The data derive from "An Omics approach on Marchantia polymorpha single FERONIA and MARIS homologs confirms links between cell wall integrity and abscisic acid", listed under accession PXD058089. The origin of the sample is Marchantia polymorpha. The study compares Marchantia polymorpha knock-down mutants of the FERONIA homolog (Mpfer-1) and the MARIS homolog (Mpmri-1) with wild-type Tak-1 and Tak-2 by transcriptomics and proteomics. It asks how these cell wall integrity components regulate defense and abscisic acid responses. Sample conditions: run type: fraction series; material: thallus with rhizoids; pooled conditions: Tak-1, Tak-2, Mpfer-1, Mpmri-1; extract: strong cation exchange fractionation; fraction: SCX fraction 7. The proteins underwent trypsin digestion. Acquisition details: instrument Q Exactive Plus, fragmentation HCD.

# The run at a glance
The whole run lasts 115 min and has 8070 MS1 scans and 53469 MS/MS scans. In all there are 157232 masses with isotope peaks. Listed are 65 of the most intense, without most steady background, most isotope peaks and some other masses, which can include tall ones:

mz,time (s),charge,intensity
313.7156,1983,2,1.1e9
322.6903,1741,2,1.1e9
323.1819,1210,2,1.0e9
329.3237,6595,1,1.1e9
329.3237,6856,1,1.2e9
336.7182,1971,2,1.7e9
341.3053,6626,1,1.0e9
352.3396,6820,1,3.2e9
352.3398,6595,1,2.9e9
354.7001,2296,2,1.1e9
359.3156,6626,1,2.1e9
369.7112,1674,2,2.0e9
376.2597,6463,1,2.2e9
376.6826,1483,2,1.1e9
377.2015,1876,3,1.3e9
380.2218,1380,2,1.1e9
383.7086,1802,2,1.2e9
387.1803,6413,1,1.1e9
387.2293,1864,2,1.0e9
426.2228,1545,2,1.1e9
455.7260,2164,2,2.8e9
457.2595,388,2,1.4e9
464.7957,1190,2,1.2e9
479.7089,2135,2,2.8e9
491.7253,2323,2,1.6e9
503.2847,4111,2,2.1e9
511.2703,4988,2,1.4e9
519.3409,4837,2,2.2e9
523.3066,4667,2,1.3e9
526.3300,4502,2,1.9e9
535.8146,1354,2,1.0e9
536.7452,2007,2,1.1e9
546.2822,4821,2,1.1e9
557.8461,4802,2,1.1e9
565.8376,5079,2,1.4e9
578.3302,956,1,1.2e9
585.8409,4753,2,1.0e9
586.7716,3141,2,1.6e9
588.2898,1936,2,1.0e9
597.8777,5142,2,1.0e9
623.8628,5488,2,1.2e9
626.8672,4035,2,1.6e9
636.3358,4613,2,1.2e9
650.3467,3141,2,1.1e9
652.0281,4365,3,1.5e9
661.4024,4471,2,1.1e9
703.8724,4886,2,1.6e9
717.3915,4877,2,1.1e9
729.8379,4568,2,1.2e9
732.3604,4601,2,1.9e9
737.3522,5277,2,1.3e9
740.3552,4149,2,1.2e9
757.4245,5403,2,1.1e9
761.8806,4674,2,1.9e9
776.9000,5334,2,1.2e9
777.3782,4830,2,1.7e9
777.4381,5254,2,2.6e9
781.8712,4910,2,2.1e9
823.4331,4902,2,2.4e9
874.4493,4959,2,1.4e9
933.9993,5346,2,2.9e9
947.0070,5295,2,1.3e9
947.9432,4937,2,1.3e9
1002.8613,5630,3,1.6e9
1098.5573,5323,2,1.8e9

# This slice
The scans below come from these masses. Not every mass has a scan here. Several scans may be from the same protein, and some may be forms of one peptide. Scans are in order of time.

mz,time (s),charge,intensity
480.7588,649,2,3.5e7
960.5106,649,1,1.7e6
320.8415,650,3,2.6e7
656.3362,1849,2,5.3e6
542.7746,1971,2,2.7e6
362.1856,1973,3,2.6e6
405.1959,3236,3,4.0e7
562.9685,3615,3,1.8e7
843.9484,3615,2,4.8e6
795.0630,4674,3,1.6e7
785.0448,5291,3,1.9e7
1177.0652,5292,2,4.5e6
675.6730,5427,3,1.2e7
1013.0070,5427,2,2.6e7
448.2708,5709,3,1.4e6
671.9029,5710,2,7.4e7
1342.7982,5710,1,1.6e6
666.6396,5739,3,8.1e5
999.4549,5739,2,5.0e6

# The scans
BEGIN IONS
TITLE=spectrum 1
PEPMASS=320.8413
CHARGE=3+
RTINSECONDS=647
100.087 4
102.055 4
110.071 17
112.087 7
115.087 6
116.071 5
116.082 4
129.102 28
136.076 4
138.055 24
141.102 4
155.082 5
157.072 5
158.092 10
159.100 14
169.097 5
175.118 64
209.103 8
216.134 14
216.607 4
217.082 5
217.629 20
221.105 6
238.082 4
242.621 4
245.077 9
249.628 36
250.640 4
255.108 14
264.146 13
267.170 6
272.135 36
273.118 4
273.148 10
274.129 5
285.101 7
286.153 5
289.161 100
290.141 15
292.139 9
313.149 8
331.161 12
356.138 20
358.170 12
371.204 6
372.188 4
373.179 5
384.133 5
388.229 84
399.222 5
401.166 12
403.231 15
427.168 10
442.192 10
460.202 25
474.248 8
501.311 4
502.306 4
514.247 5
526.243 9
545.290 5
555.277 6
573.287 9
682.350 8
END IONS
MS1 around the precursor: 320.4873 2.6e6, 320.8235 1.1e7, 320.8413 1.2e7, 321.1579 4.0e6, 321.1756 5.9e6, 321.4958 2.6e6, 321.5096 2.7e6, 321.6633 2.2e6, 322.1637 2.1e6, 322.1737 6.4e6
Peptide call: SKDELVNR
Probability correct: 99%
Protein: arginine--tRNA ligase (AXG93_3459s1170, A0A176W4C6)
Peak labels:
imm E 102.055
imm R-NH3 112.087
y1-NH3 158.092
y1 175.118
b2 216.134
int(DE-CO) 217.082
int(DE) 245.077
y2-NH3 272.135
y2 289.161
b3-H2O 313.149
b3 331.161
y3-NH3 371.204
y3 388.229
b4-H2O 442.192
b4 460.202
y4 501.311
a5 545.290
b5-H2O 555.277
b5 573.287

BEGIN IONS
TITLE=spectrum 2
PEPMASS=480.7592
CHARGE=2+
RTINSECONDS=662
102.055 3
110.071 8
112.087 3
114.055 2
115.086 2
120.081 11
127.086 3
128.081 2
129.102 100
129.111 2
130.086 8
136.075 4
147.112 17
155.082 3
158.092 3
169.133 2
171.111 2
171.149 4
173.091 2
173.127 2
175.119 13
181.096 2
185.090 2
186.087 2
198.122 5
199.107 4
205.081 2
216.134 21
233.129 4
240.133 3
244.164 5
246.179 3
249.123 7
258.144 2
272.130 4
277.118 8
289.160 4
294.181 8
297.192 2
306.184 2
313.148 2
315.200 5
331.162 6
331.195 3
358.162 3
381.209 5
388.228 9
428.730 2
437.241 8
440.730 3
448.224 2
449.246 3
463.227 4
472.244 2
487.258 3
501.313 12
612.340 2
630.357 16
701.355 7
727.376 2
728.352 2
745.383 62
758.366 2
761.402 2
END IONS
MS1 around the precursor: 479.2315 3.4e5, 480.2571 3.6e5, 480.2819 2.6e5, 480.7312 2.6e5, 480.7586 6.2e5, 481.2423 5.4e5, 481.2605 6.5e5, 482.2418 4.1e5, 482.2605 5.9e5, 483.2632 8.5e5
Same neutral mass as scan 1, in a different charge state and at about the same time. Shared peaks include scan 1's b2, b3, y1, y2, y3 and y4.
Peptide call: SKDELVNR
Probability correct: 99%
Protein: arginine--tRNA ligase (AXG93_3459s1170, A0A176W4C6)
Peak labels:
imm E 102.055
imm R-NH3 112.087
y1-NH3 158.092
y1 175.119
b2-H2O 198.122
b2-NH3 199.107
b2 216.134
y2 289.160
b3-H2O 313.148
b3 331.162
int(DEL) 358.162
y3 388.228
y7-NH3++ 428.730
y7++ 437.241
prec-NH3++ 472.244
y4 501.313
y5-H2O 612.340
y5 630.357
y6-H2O 727.376
y6-NH3 728.352
y6 745.383

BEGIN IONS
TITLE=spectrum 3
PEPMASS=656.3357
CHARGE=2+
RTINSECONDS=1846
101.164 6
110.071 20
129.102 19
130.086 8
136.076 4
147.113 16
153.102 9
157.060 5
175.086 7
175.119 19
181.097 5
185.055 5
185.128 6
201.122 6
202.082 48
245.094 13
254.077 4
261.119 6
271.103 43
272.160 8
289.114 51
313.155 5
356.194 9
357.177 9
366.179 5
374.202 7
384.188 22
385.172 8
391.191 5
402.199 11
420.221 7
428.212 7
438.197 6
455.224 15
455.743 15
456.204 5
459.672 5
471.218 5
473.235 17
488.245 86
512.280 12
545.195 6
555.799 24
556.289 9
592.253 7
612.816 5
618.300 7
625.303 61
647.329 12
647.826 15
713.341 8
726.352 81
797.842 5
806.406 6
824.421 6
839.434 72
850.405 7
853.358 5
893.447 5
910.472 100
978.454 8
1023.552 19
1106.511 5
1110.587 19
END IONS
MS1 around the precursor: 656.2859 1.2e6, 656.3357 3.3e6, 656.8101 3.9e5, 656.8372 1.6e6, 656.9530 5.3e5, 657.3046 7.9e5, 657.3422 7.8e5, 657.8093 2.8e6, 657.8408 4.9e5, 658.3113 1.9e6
Peptide call: SNSLALTHPSER
Probability correct: 99%
Protein: arginine--tRNA ligase (AXG93_3459s1170, A0A176W4C6)
Peak labels:
imm H 110.071
y1 175.119
b2-NH3 185.055
int(LA) 185.128
int(SL) 201.122
b2 202.082
a3 261.119
b3-H2O 271.103
int(SLA) 272.160
b3 289.114
a4 374.202
b4-H2O 384.188
b4-NH3 385.172
y3 391.191
b4 402.199
y7++ 420.221
b5-H2O 455.224
y8++ 455.743
b5-NH3 456.204
y4-NH3 471.218
b5 473.235
y4 488.245
y9++ 512.280
y10++ 555.799
y11++ 612.816
y5 625.303
prec-H2O++ 647.329
prec-NH3++ 647.826
y6 726.352
b8-H2O 806.406
b8 824.421
y7 839.434
y8-NH3 893.447
y8 910.472
y9 1023.552
y10 1110.587

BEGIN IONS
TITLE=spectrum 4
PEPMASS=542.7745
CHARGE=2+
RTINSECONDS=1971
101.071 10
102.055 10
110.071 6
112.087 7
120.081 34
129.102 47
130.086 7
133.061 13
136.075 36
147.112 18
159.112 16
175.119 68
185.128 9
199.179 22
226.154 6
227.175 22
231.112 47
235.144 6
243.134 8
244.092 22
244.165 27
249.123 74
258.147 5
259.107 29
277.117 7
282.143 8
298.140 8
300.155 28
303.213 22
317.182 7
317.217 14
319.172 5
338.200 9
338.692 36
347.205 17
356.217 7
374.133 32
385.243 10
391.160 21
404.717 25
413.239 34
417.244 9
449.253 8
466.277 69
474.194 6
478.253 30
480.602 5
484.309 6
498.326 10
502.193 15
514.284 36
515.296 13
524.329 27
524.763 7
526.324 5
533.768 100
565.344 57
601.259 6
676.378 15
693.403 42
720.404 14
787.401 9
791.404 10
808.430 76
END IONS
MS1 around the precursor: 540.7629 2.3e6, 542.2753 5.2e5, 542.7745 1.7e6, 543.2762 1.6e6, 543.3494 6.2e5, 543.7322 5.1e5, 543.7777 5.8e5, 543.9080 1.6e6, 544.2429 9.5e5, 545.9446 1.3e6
Peptide call: EFDQVYKR
Probability correct: 99%
Protein: arginine--tRNA ligase (AXG93_3459s1170, A0A176W4C6)
Peak labels:
imm Q 101.071
a1 102.055
imm R-NH3 112.087
imm F 120.081
imm Y 136.075
y1 175.119
int(DQ) 244.092
a2 249.123
b2-H2O 259.107
b2 277.117
y2 303.213
y5-NH3++ 338.692
y5++ 347.205
b3-H2O 374.133
int(FDQ) 391.160
y6++ 404.717
y3-NH3 449.253
y3 466.277
y7++ 478.253
b4-H2O 502.193
prec-H2O++ 533.768
y4 565.344
b5-H2O 601.259
y5-NH3 676.378
y5 693.403
y6-NH3 791.404
y6 808.430

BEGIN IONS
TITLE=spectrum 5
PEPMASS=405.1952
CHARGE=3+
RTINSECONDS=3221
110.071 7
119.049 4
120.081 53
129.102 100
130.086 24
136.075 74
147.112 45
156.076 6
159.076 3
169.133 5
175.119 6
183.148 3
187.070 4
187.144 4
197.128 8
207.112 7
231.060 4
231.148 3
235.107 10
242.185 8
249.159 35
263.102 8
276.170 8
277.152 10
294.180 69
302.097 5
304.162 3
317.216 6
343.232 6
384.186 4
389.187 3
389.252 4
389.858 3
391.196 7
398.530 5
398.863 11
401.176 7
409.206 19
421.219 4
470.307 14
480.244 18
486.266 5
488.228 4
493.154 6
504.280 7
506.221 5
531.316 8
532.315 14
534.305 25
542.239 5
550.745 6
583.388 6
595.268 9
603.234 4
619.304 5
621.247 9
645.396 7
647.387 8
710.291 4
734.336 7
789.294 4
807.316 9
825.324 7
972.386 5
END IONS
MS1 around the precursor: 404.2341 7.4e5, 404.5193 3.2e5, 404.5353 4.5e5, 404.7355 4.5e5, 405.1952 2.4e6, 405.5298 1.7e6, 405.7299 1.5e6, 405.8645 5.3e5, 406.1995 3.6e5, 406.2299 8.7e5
Peptide call: LKFDDDADFK
Probability correct: 99%
Protein: arginine--tRNA ligase (AXG93_3459s1170, A0A176W4C6)
Peak labels:
imm F 120.081
y1-H2O 129.102
y1-NH3 130.086
y1 147.112
int(DA-CO) 159.076
int(DA) 187.070
int(DD) 231.060
int(FD-CO) 235.107
b2 242.185
int(FD) 263.102
y2-H2O 276.170
y2-NH3 277.152
y2 294.180
int(DDA) 302.097
b3 389.252
y3-H2O 391.196
y3 409.206
y4 480.244
b4-H2O 486.266
int(FDDD) 493.154
b4 504.280
int(KFDD) 506.221
y9-NH3++ 542.239
y9++ 550.745
y5 595.268
b5 619.304
y6 710.291
b6 734.336
y7-H2O 807.316
y7 825.324
y8 972.386

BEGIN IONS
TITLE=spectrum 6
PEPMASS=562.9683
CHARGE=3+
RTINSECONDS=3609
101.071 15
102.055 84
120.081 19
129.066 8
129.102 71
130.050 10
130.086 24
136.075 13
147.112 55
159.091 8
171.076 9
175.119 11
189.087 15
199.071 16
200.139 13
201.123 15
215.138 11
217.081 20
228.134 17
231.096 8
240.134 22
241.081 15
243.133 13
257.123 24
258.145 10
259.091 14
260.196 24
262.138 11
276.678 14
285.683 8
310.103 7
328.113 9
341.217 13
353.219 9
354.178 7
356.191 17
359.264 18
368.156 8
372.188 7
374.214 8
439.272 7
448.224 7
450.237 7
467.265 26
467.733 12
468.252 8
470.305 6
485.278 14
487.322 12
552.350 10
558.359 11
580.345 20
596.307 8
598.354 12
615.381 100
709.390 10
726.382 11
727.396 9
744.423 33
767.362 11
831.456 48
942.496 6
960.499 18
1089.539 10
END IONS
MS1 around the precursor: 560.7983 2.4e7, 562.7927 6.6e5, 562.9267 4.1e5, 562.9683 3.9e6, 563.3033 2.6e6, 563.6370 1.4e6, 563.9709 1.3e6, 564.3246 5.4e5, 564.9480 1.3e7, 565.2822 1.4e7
Peptide call: EKNLIEESEGAQVIK
Probability correct: 99%
Protein: arginine--tRNA ligase (AXG93_3459s1170, A0A176W4C6)
Peak labels:
imm Q 101.071
a1 102.055
int(GA) 129.066
y1-H2O 129.102
y1-NH3 130.086
y1 147.112
int(ES-CO) 189.087
int(ES-H2O) 199.071
int(NL-CO) 200.139
int(IE-CO) 215.138
int(ES) 217.081
int(NL) 228.134
int(EE-CO) 231.096
b2-H2O 240.134
int(EE-H2O) 241.081
int(IE) 243.133
int(GAQ) 257.123
b2 258.145
int(EE) 259.091
y2 260.196
int(NLI) 341.217
b3-H2O 354.178
int(GAQV) 356.191
y3 359.264
b3 372.188
b4-H2O 467.265
y4 487.322
y5 558.359
b5-H2O 580.345
b5 598.354
y6 615.381
b6-H2O 709.390
b6 727.396
y7 744.423
y8 831.456
y9-H2O 942.496
y9 960.499
y10 1089.539

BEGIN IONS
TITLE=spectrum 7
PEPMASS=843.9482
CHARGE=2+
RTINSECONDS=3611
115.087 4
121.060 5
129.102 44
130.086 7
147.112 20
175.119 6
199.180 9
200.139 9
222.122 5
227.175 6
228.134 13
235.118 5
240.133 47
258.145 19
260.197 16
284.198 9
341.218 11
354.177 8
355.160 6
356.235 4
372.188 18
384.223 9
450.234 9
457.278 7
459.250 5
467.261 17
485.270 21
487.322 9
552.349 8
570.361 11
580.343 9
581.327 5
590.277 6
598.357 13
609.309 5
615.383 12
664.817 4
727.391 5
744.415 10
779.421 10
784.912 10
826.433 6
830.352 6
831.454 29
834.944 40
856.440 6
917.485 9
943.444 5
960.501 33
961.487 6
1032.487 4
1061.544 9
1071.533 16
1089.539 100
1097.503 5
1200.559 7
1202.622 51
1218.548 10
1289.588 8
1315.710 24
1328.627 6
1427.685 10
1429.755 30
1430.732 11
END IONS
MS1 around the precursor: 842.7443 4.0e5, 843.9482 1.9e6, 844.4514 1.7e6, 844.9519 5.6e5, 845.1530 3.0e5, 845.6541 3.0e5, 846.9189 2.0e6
The same neutral mass as scan 6, in a different charge state and at about the same time. The peaks in common include that scan's y1, y2, y4, y6, y7, y8, y9 and y10.
Peptide call: EKNLIEESEGAQVIK
Probability correct: 99%
Protein: arginine--tRNA ligase (AXG93_3459s1170, A0A176W4C6)
Peak labels:
y1-H2O 129.102
y1-NH3 130.086
y1 147.112
int(LI-CO) 199.180
int(NL-CO) 200.139
int(LI) 227.175
int(NL) 228.134
b2-H2O 240.133
b2 258.145
y2 260.197
int(NLI) 341.218
b3-H2O 354.177
b3-NH3 355.160
b3 372.188
a4 457.278
b4-H2O 467.261
b4 485.270
y4 487.322
a5 570.361
b5-H2O 580.343
b5-NH3 581.327
b5 598.357
y6 615.383
b12++ 664.817
b6 727.391
y7 744.415
y14++ 779.421
y8 831.454
prec-H2O++ 834.944
b7 856.440
y9 960.501
y10-H2O 1071.533
y10 1089.539
b11 1200.559
y11 1202.622
y12 1315.710
b12 1328.627
b13 1427.685
y13 1429.755

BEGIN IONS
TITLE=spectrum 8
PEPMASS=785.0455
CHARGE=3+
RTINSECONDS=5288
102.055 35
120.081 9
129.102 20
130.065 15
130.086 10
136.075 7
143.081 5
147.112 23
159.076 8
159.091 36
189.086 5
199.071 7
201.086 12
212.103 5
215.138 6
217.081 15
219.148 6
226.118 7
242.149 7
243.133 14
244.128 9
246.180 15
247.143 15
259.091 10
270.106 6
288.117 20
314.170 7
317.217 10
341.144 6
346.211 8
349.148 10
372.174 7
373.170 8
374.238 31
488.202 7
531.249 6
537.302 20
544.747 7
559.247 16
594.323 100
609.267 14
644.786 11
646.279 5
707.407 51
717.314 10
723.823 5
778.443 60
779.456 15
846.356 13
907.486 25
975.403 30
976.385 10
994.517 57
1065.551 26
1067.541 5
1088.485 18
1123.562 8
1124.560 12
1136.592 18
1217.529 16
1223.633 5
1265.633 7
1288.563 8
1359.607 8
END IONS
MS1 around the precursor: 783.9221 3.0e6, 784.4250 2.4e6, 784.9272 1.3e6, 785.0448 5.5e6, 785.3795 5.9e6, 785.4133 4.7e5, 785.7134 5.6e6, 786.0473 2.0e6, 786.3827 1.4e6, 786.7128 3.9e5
Peptide call: DKEWSAEELEAASEALGYGAVK
Probability correct: 99%
Protein: arginine--tRNA ligase (AXG93_3459s1170, A0A176W4C6)
Peak labels:
imm E 102.055
y1-H2O 129.102
y1-NH3 130.086
imm Y 136.075
int(AA) 143.081
y1 147.112
int(SA) 159.076
imm W 159.091
int(SE-CO) 189.086
int(SE-H2O) 199.071
int(AE) 201.086
int(EL-CO) 215.138
int(SE) 217.081
b2-H2O 226.118
int(ALG) 242.149
int(EL) 243.133
b2 244.128
y2 246.180
int(EE) 259.091
int(SAE-H2O) 270.106
int(SAE) 288.117
int(LEA) 314.170
y3 317.217
int(GYGA) 349.148
int(EEL) 372.174
b3 373.170
y4 374.238
b8++ 488.202
y5 537.302
b9++ 544.747
b4 559.247
y6 594.323
b10++ 609.267
b11++ 644.786
b5 646.279
y7 707.407
b6 717.314
b13++ 723.823
y8 778.443
b7 846.356
y9 907.486
b8 975.403
y10 994.517
y11 1065.551
b9 1088.485
y12 1136.592
b10 1217.529
y13 1265.633
b11 1288.563
b12 1359.607

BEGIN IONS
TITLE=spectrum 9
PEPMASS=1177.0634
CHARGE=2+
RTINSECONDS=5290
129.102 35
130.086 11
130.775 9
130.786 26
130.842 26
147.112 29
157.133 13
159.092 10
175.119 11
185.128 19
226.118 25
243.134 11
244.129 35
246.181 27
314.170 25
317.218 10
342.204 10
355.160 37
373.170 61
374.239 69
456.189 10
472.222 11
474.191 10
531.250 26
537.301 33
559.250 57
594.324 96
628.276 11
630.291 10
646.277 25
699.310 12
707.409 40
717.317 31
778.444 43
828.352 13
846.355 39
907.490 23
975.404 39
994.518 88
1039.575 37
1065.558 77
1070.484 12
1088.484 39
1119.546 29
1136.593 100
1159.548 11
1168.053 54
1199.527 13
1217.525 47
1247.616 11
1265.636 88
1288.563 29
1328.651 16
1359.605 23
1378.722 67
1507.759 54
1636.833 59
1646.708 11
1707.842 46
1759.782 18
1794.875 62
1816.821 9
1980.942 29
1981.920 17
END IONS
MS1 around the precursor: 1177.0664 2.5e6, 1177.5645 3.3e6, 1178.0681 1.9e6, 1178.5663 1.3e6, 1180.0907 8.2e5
The same neutral mass as scan 8, in a different charge state and at about the same time. Recurring here: that scan's y6, y7, y8, y9, y10, y11, y12 and y13.
Peptide call: DKEWSAEELEAASEALGYGAVK
Probability correct: 99%
Protein: arginine--tRNA ligase (AXG93_3459s1170, A0A176W4C6)
Peak labels:
y1-H2O 129.102
y1-NH3 130.086
y1 147.112
int(AL-CO) 157.133
imm W 159.092
int(AL) 185.128
b2-H2O 226.118
int(EL) 243.134
b2 244.129
y2 246.181
int(LEA) 314.170
y3 317.218
b3-H2O 355.160
b3 373.170
y4 374.239
y5 537.301
b4 559.250
y6 594.324
b5-H2O 628.276
b5 646.277
b6-H2O 699.310
y7 707.409
b6 717.317
y8 778.444
b7-H2O 828.352
b7 846.355
y9 907.490
b8 975.404
y10 994.518
y11 1065.558
b9-H2O 1070.484
b9 1088.484
y21++ 1119.546
y12 1136.593
prec-H2O++ 1168.053
b10-H2O 1199.527
b10 1217.525
y13-H2O 1247.616
y13 1265.636
b11 1288.563
b12 1359.605
y14 1378.722
y15 1507.759
b15 1646.708
y17 1707.842
b16 1759.782
y18 1794.875
b17 1816.821
y19 1980.942

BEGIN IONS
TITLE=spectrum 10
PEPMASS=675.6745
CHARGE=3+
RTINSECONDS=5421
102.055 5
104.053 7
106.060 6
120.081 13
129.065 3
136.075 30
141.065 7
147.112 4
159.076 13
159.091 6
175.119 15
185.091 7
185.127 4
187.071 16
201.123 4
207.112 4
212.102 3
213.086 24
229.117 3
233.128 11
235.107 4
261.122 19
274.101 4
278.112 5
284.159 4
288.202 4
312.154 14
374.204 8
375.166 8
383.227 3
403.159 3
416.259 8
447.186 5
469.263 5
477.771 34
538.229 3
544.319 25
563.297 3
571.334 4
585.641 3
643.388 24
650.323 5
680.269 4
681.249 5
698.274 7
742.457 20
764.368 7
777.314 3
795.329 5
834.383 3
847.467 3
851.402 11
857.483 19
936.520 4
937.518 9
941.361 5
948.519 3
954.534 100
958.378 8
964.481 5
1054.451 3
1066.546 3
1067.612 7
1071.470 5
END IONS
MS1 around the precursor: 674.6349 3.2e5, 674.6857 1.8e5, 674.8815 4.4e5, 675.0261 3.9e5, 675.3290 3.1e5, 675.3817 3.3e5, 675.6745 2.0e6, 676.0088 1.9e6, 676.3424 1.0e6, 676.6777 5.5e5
Peptide call: GESFYNPYIPDVVQQLR
Probability correct: 99%
Protein: arginine--tRNA ligase (AXG93_3459s1170, A0A176W4C6)
Peak labels:
imm E 102.055
imm F 120.081
imm Y 136.075
a2 159.076
y1 175.119
int(PD-CO) 185.091
b2 187.071
int(SF-CO) 207.112
int(NP) 212.102
int(PD) 213.086
int(PY-CO) 233.128
int(SF) 235.107
int(PY) 261.122
b3 274.101
int(YN) 278.112
y2 288.202
int(PDV) 312.154
int(PYI) 374.204
int(YNP) 375.166
b4-H2O 403.159
y3 416.259
y8-NH3++ 469.263
y8++ 477.771
int(YNPY) 538.229
y4 544.319
y5 643.388
b6-H2O 680.269
b6-NH3 681.249
b6 698.274
y6 742.457
b7-H2O 777.314
b7 795.329
y7 857.483
y8-H2O 936.520
y8-NH3 937.518
b8-NH3 941.361
y8 954.534
b9-NH3 1054.451
y9 1067.612
b9 1071.470

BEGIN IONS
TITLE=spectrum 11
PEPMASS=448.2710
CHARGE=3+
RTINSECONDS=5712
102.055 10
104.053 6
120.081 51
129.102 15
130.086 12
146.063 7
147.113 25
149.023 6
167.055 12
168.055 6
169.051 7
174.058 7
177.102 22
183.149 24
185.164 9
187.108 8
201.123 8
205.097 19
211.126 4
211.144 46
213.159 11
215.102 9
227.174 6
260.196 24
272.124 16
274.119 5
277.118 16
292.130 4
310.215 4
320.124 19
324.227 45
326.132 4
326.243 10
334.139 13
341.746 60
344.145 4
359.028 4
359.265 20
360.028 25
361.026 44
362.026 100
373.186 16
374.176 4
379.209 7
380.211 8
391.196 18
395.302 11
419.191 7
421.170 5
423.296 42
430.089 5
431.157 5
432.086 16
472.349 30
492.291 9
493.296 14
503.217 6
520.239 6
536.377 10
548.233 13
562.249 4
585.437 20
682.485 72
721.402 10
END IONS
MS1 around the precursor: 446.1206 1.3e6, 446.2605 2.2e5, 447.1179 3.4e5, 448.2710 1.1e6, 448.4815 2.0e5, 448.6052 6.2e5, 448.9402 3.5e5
Peptide call: VDGFEIPLIVIK
Probability correct: 99%
Protein: arginine--tRNA ligase (AXG93_3459s1170, A0A176W4C6)
Peak labels:
imm E 102.055
imm F 120.081
y1-H2O 129.102
y1-NH3 130.086
y1 147.113
a2 187.108
b2 215.102
y2 260.196
b3 272.124
int(DGF) 320.124
int(IPL) 324.227
int(LIV) 326.243
int(GFE) 334.139
y6++ 341.746
y3 359.265
a4 391.196
b4 419.191
int(PLIV) 423.296
y4 472.349
a5 520.239
int(PLIVI) 536.377
b5 548.233
y5 585.437
y6 682.485

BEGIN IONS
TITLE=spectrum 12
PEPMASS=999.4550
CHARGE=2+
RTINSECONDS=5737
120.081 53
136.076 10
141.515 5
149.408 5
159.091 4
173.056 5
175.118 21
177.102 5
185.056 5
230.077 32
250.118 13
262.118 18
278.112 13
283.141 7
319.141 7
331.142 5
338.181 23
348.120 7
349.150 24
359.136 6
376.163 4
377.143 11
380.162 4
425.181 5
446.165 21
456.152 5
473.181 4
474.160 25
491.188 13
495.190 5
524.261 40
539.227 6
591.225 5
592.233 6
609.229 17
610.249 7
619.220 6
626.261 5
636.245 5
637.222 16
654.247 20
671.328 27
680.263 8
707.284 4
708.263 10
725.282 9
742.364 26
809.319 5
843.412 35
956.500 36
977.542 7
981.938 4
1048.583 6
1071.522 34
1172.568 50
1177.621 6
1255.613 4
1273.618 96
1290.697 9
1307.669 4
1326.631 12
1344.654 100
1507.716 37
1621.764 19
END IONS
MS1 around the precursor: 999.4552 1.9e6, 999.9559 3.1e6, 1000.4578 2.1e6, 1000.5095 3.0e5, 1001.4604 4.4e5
Peptide call: DGGFNYATTDLTAFWYR
Probability correct: 99%
Protein: arginine--tRNA ligase (AXG93_3459s1170, A0A176W4C6)
Peak labels:
imm F 120.081
imm Y 136.076
imm W 159.091
b2 173.056
y1 175.118
b3 230.077
int(NY-CO) 250.118
int(FN) 262.118
int(NY) 278.112
int(GFN) 319.141
y2 338.181
a4 349.150
b4-H2O 359.136
int(GGFN) 376.163
b4 377.143
int(FNY) 425.181
b5-H2O 473.181
b5-NH3 474.160
b5 491.188
y3 524.261
b6-H2O 636.245
b6-NH3 637.222
b6 654.247
y4 671.328
b7-NH3 708.263
b7 725.282
y5 742.364
y6 843.412
y7 956.500
y8 1071.522
y9 1172.568
y10-H2O 1255.613
y10 1273.618
y11 1344.654
y12 1507.716
y13 1621.764

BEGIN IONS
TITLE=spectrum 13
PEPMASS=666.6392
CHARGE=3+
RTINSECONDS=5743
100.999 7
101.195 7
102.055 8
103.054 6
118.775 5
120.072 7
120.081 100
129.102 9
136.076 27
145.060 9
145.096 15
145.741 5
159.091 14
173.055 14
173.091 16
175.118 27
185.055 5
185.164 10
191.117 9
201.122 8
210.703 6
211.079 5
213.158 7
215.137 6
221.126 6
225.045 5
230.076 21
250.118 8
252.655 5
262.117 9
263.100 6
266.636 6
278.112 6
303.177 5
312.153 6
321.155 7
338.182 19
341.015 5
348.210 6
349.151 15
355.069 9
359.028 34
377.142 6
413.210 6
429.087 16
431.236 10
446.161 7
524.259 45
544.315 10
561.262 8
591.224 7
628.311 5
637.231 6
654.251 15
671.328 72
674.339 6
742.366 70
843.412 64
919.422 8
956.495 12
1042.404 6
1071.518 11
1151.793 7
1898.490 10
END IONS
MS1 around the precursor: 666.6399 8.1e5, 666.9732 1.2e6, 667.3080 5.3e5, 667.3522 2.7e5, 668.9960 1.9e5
Same neutral mass as scan 12, in a different charge state and at about the same time. Shared peaks include scan 12's y1, y2, y3, y4, y5, y6, y7 and y8.
Peptide call: DGGFNYATTDLTAFWYR
Probability correct: 99%
Protein: arginine--tRNA ligase (AXG93_3459s1170, A0A176W4C6)
Peak labels:
imm F 120.081
imm Y 136.076
a2 145.060
int(AT-CO) 145.096
imm W 159.091
b2 173.055
int(AT) 173.091
y1 175.118
int(LT) 215.137
b3 230.076
int(NY-CO) 250.118
int(FN) 262.117
int(NY) 278.112
y2-NH3 321.155
y2 338.182
a4 349.151
b4 377.142
y3 524.259
y10-H2O++ 628.311
b6 654.251
y4 671.328
y5 742.366
y6 843.412
y7 956.495
b10 1042.404
y8 1071.518

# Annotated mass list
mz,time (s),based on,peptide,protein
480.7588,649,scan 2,SKDELVNR,arginine--tRNA ligase (A0A176W4C6)
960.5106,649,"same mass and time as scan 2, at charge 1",SKDELVNR,arginine--tRNA ligase (A0A176W4C6)
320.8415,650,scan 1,SKDELVNR,arginine--tRNA ligase (A0A176W4C6)
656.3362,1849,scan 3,SNSLALTHPSER,arginine--tRNA ligase (A0A176W4C6)
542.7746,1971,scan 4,EFDQVYKR,arginine--tRNA ligase (A0A176W4C6)
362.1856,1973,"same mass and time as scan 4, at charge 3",EFDQVYKR,arginine--tRNA ligase (A0A176W4C6)
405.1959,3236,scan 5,LKFDDDADFK,arginine--tRNA ligase (A0A176W4C6)
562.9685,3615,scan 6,EKNLIEESEGAQVIK,arginine--tRNA ligase (A0A176W4C6)
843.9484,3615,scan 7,EKNLIEESEGAQVIK,arginine--tRNA ligase (A0A176W4C6)
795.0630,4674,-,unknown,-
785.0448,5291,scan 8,DKEWSAEELEAASEALGYGAVK,arginine--tRNA ligase (A0A176W4C6)
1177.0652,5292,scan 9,DKEWSAEELEAASEALGYGAVK,arginine--tRNA ligase (A0A176W4C6)
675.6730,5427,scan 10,GESFYNPYIPDVVQQLR,arginine--tRNA ligase (A0A176W4C6)
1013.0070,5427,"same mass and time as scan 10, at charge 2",GESFYNPYIPDVVQQLR,arginine--tRNA ligase (A0A176W4C6)
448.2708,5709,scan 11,VDGFEIPLIVIK,arginine--tRNA ligase (A0A176W4C6)
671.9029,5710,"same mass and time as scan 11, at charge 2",VDGFEIPLIVIK,arginine--tRNA ligase (A0A176W4C6)
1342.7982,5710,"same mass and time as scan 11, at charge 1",VDGFEIPLIVIK,arginine--tRNA ligase (A0A176W4C6)
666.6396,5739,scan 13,DGGFNYATTDLTAFWYR,arginine--tRNA ligase (A0A176W4C6)
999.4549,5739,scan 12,DGGFNYATTDLTAFWYR,arginine--tRNA ligase (A0A176W4C6)

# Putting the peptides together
- Scans 1, 2, 3, 4, 5, 6, 7, 8, 9, 10, 11, 12 and 13: 9 peptides of arginine--tRNA ligase (AXG93_3459s1170, A0A176W4C6). These scans cover residues 307-316, 347-354, 363-406, 408-424, 504-511, 514-535 and 589-600 of its 680 residues.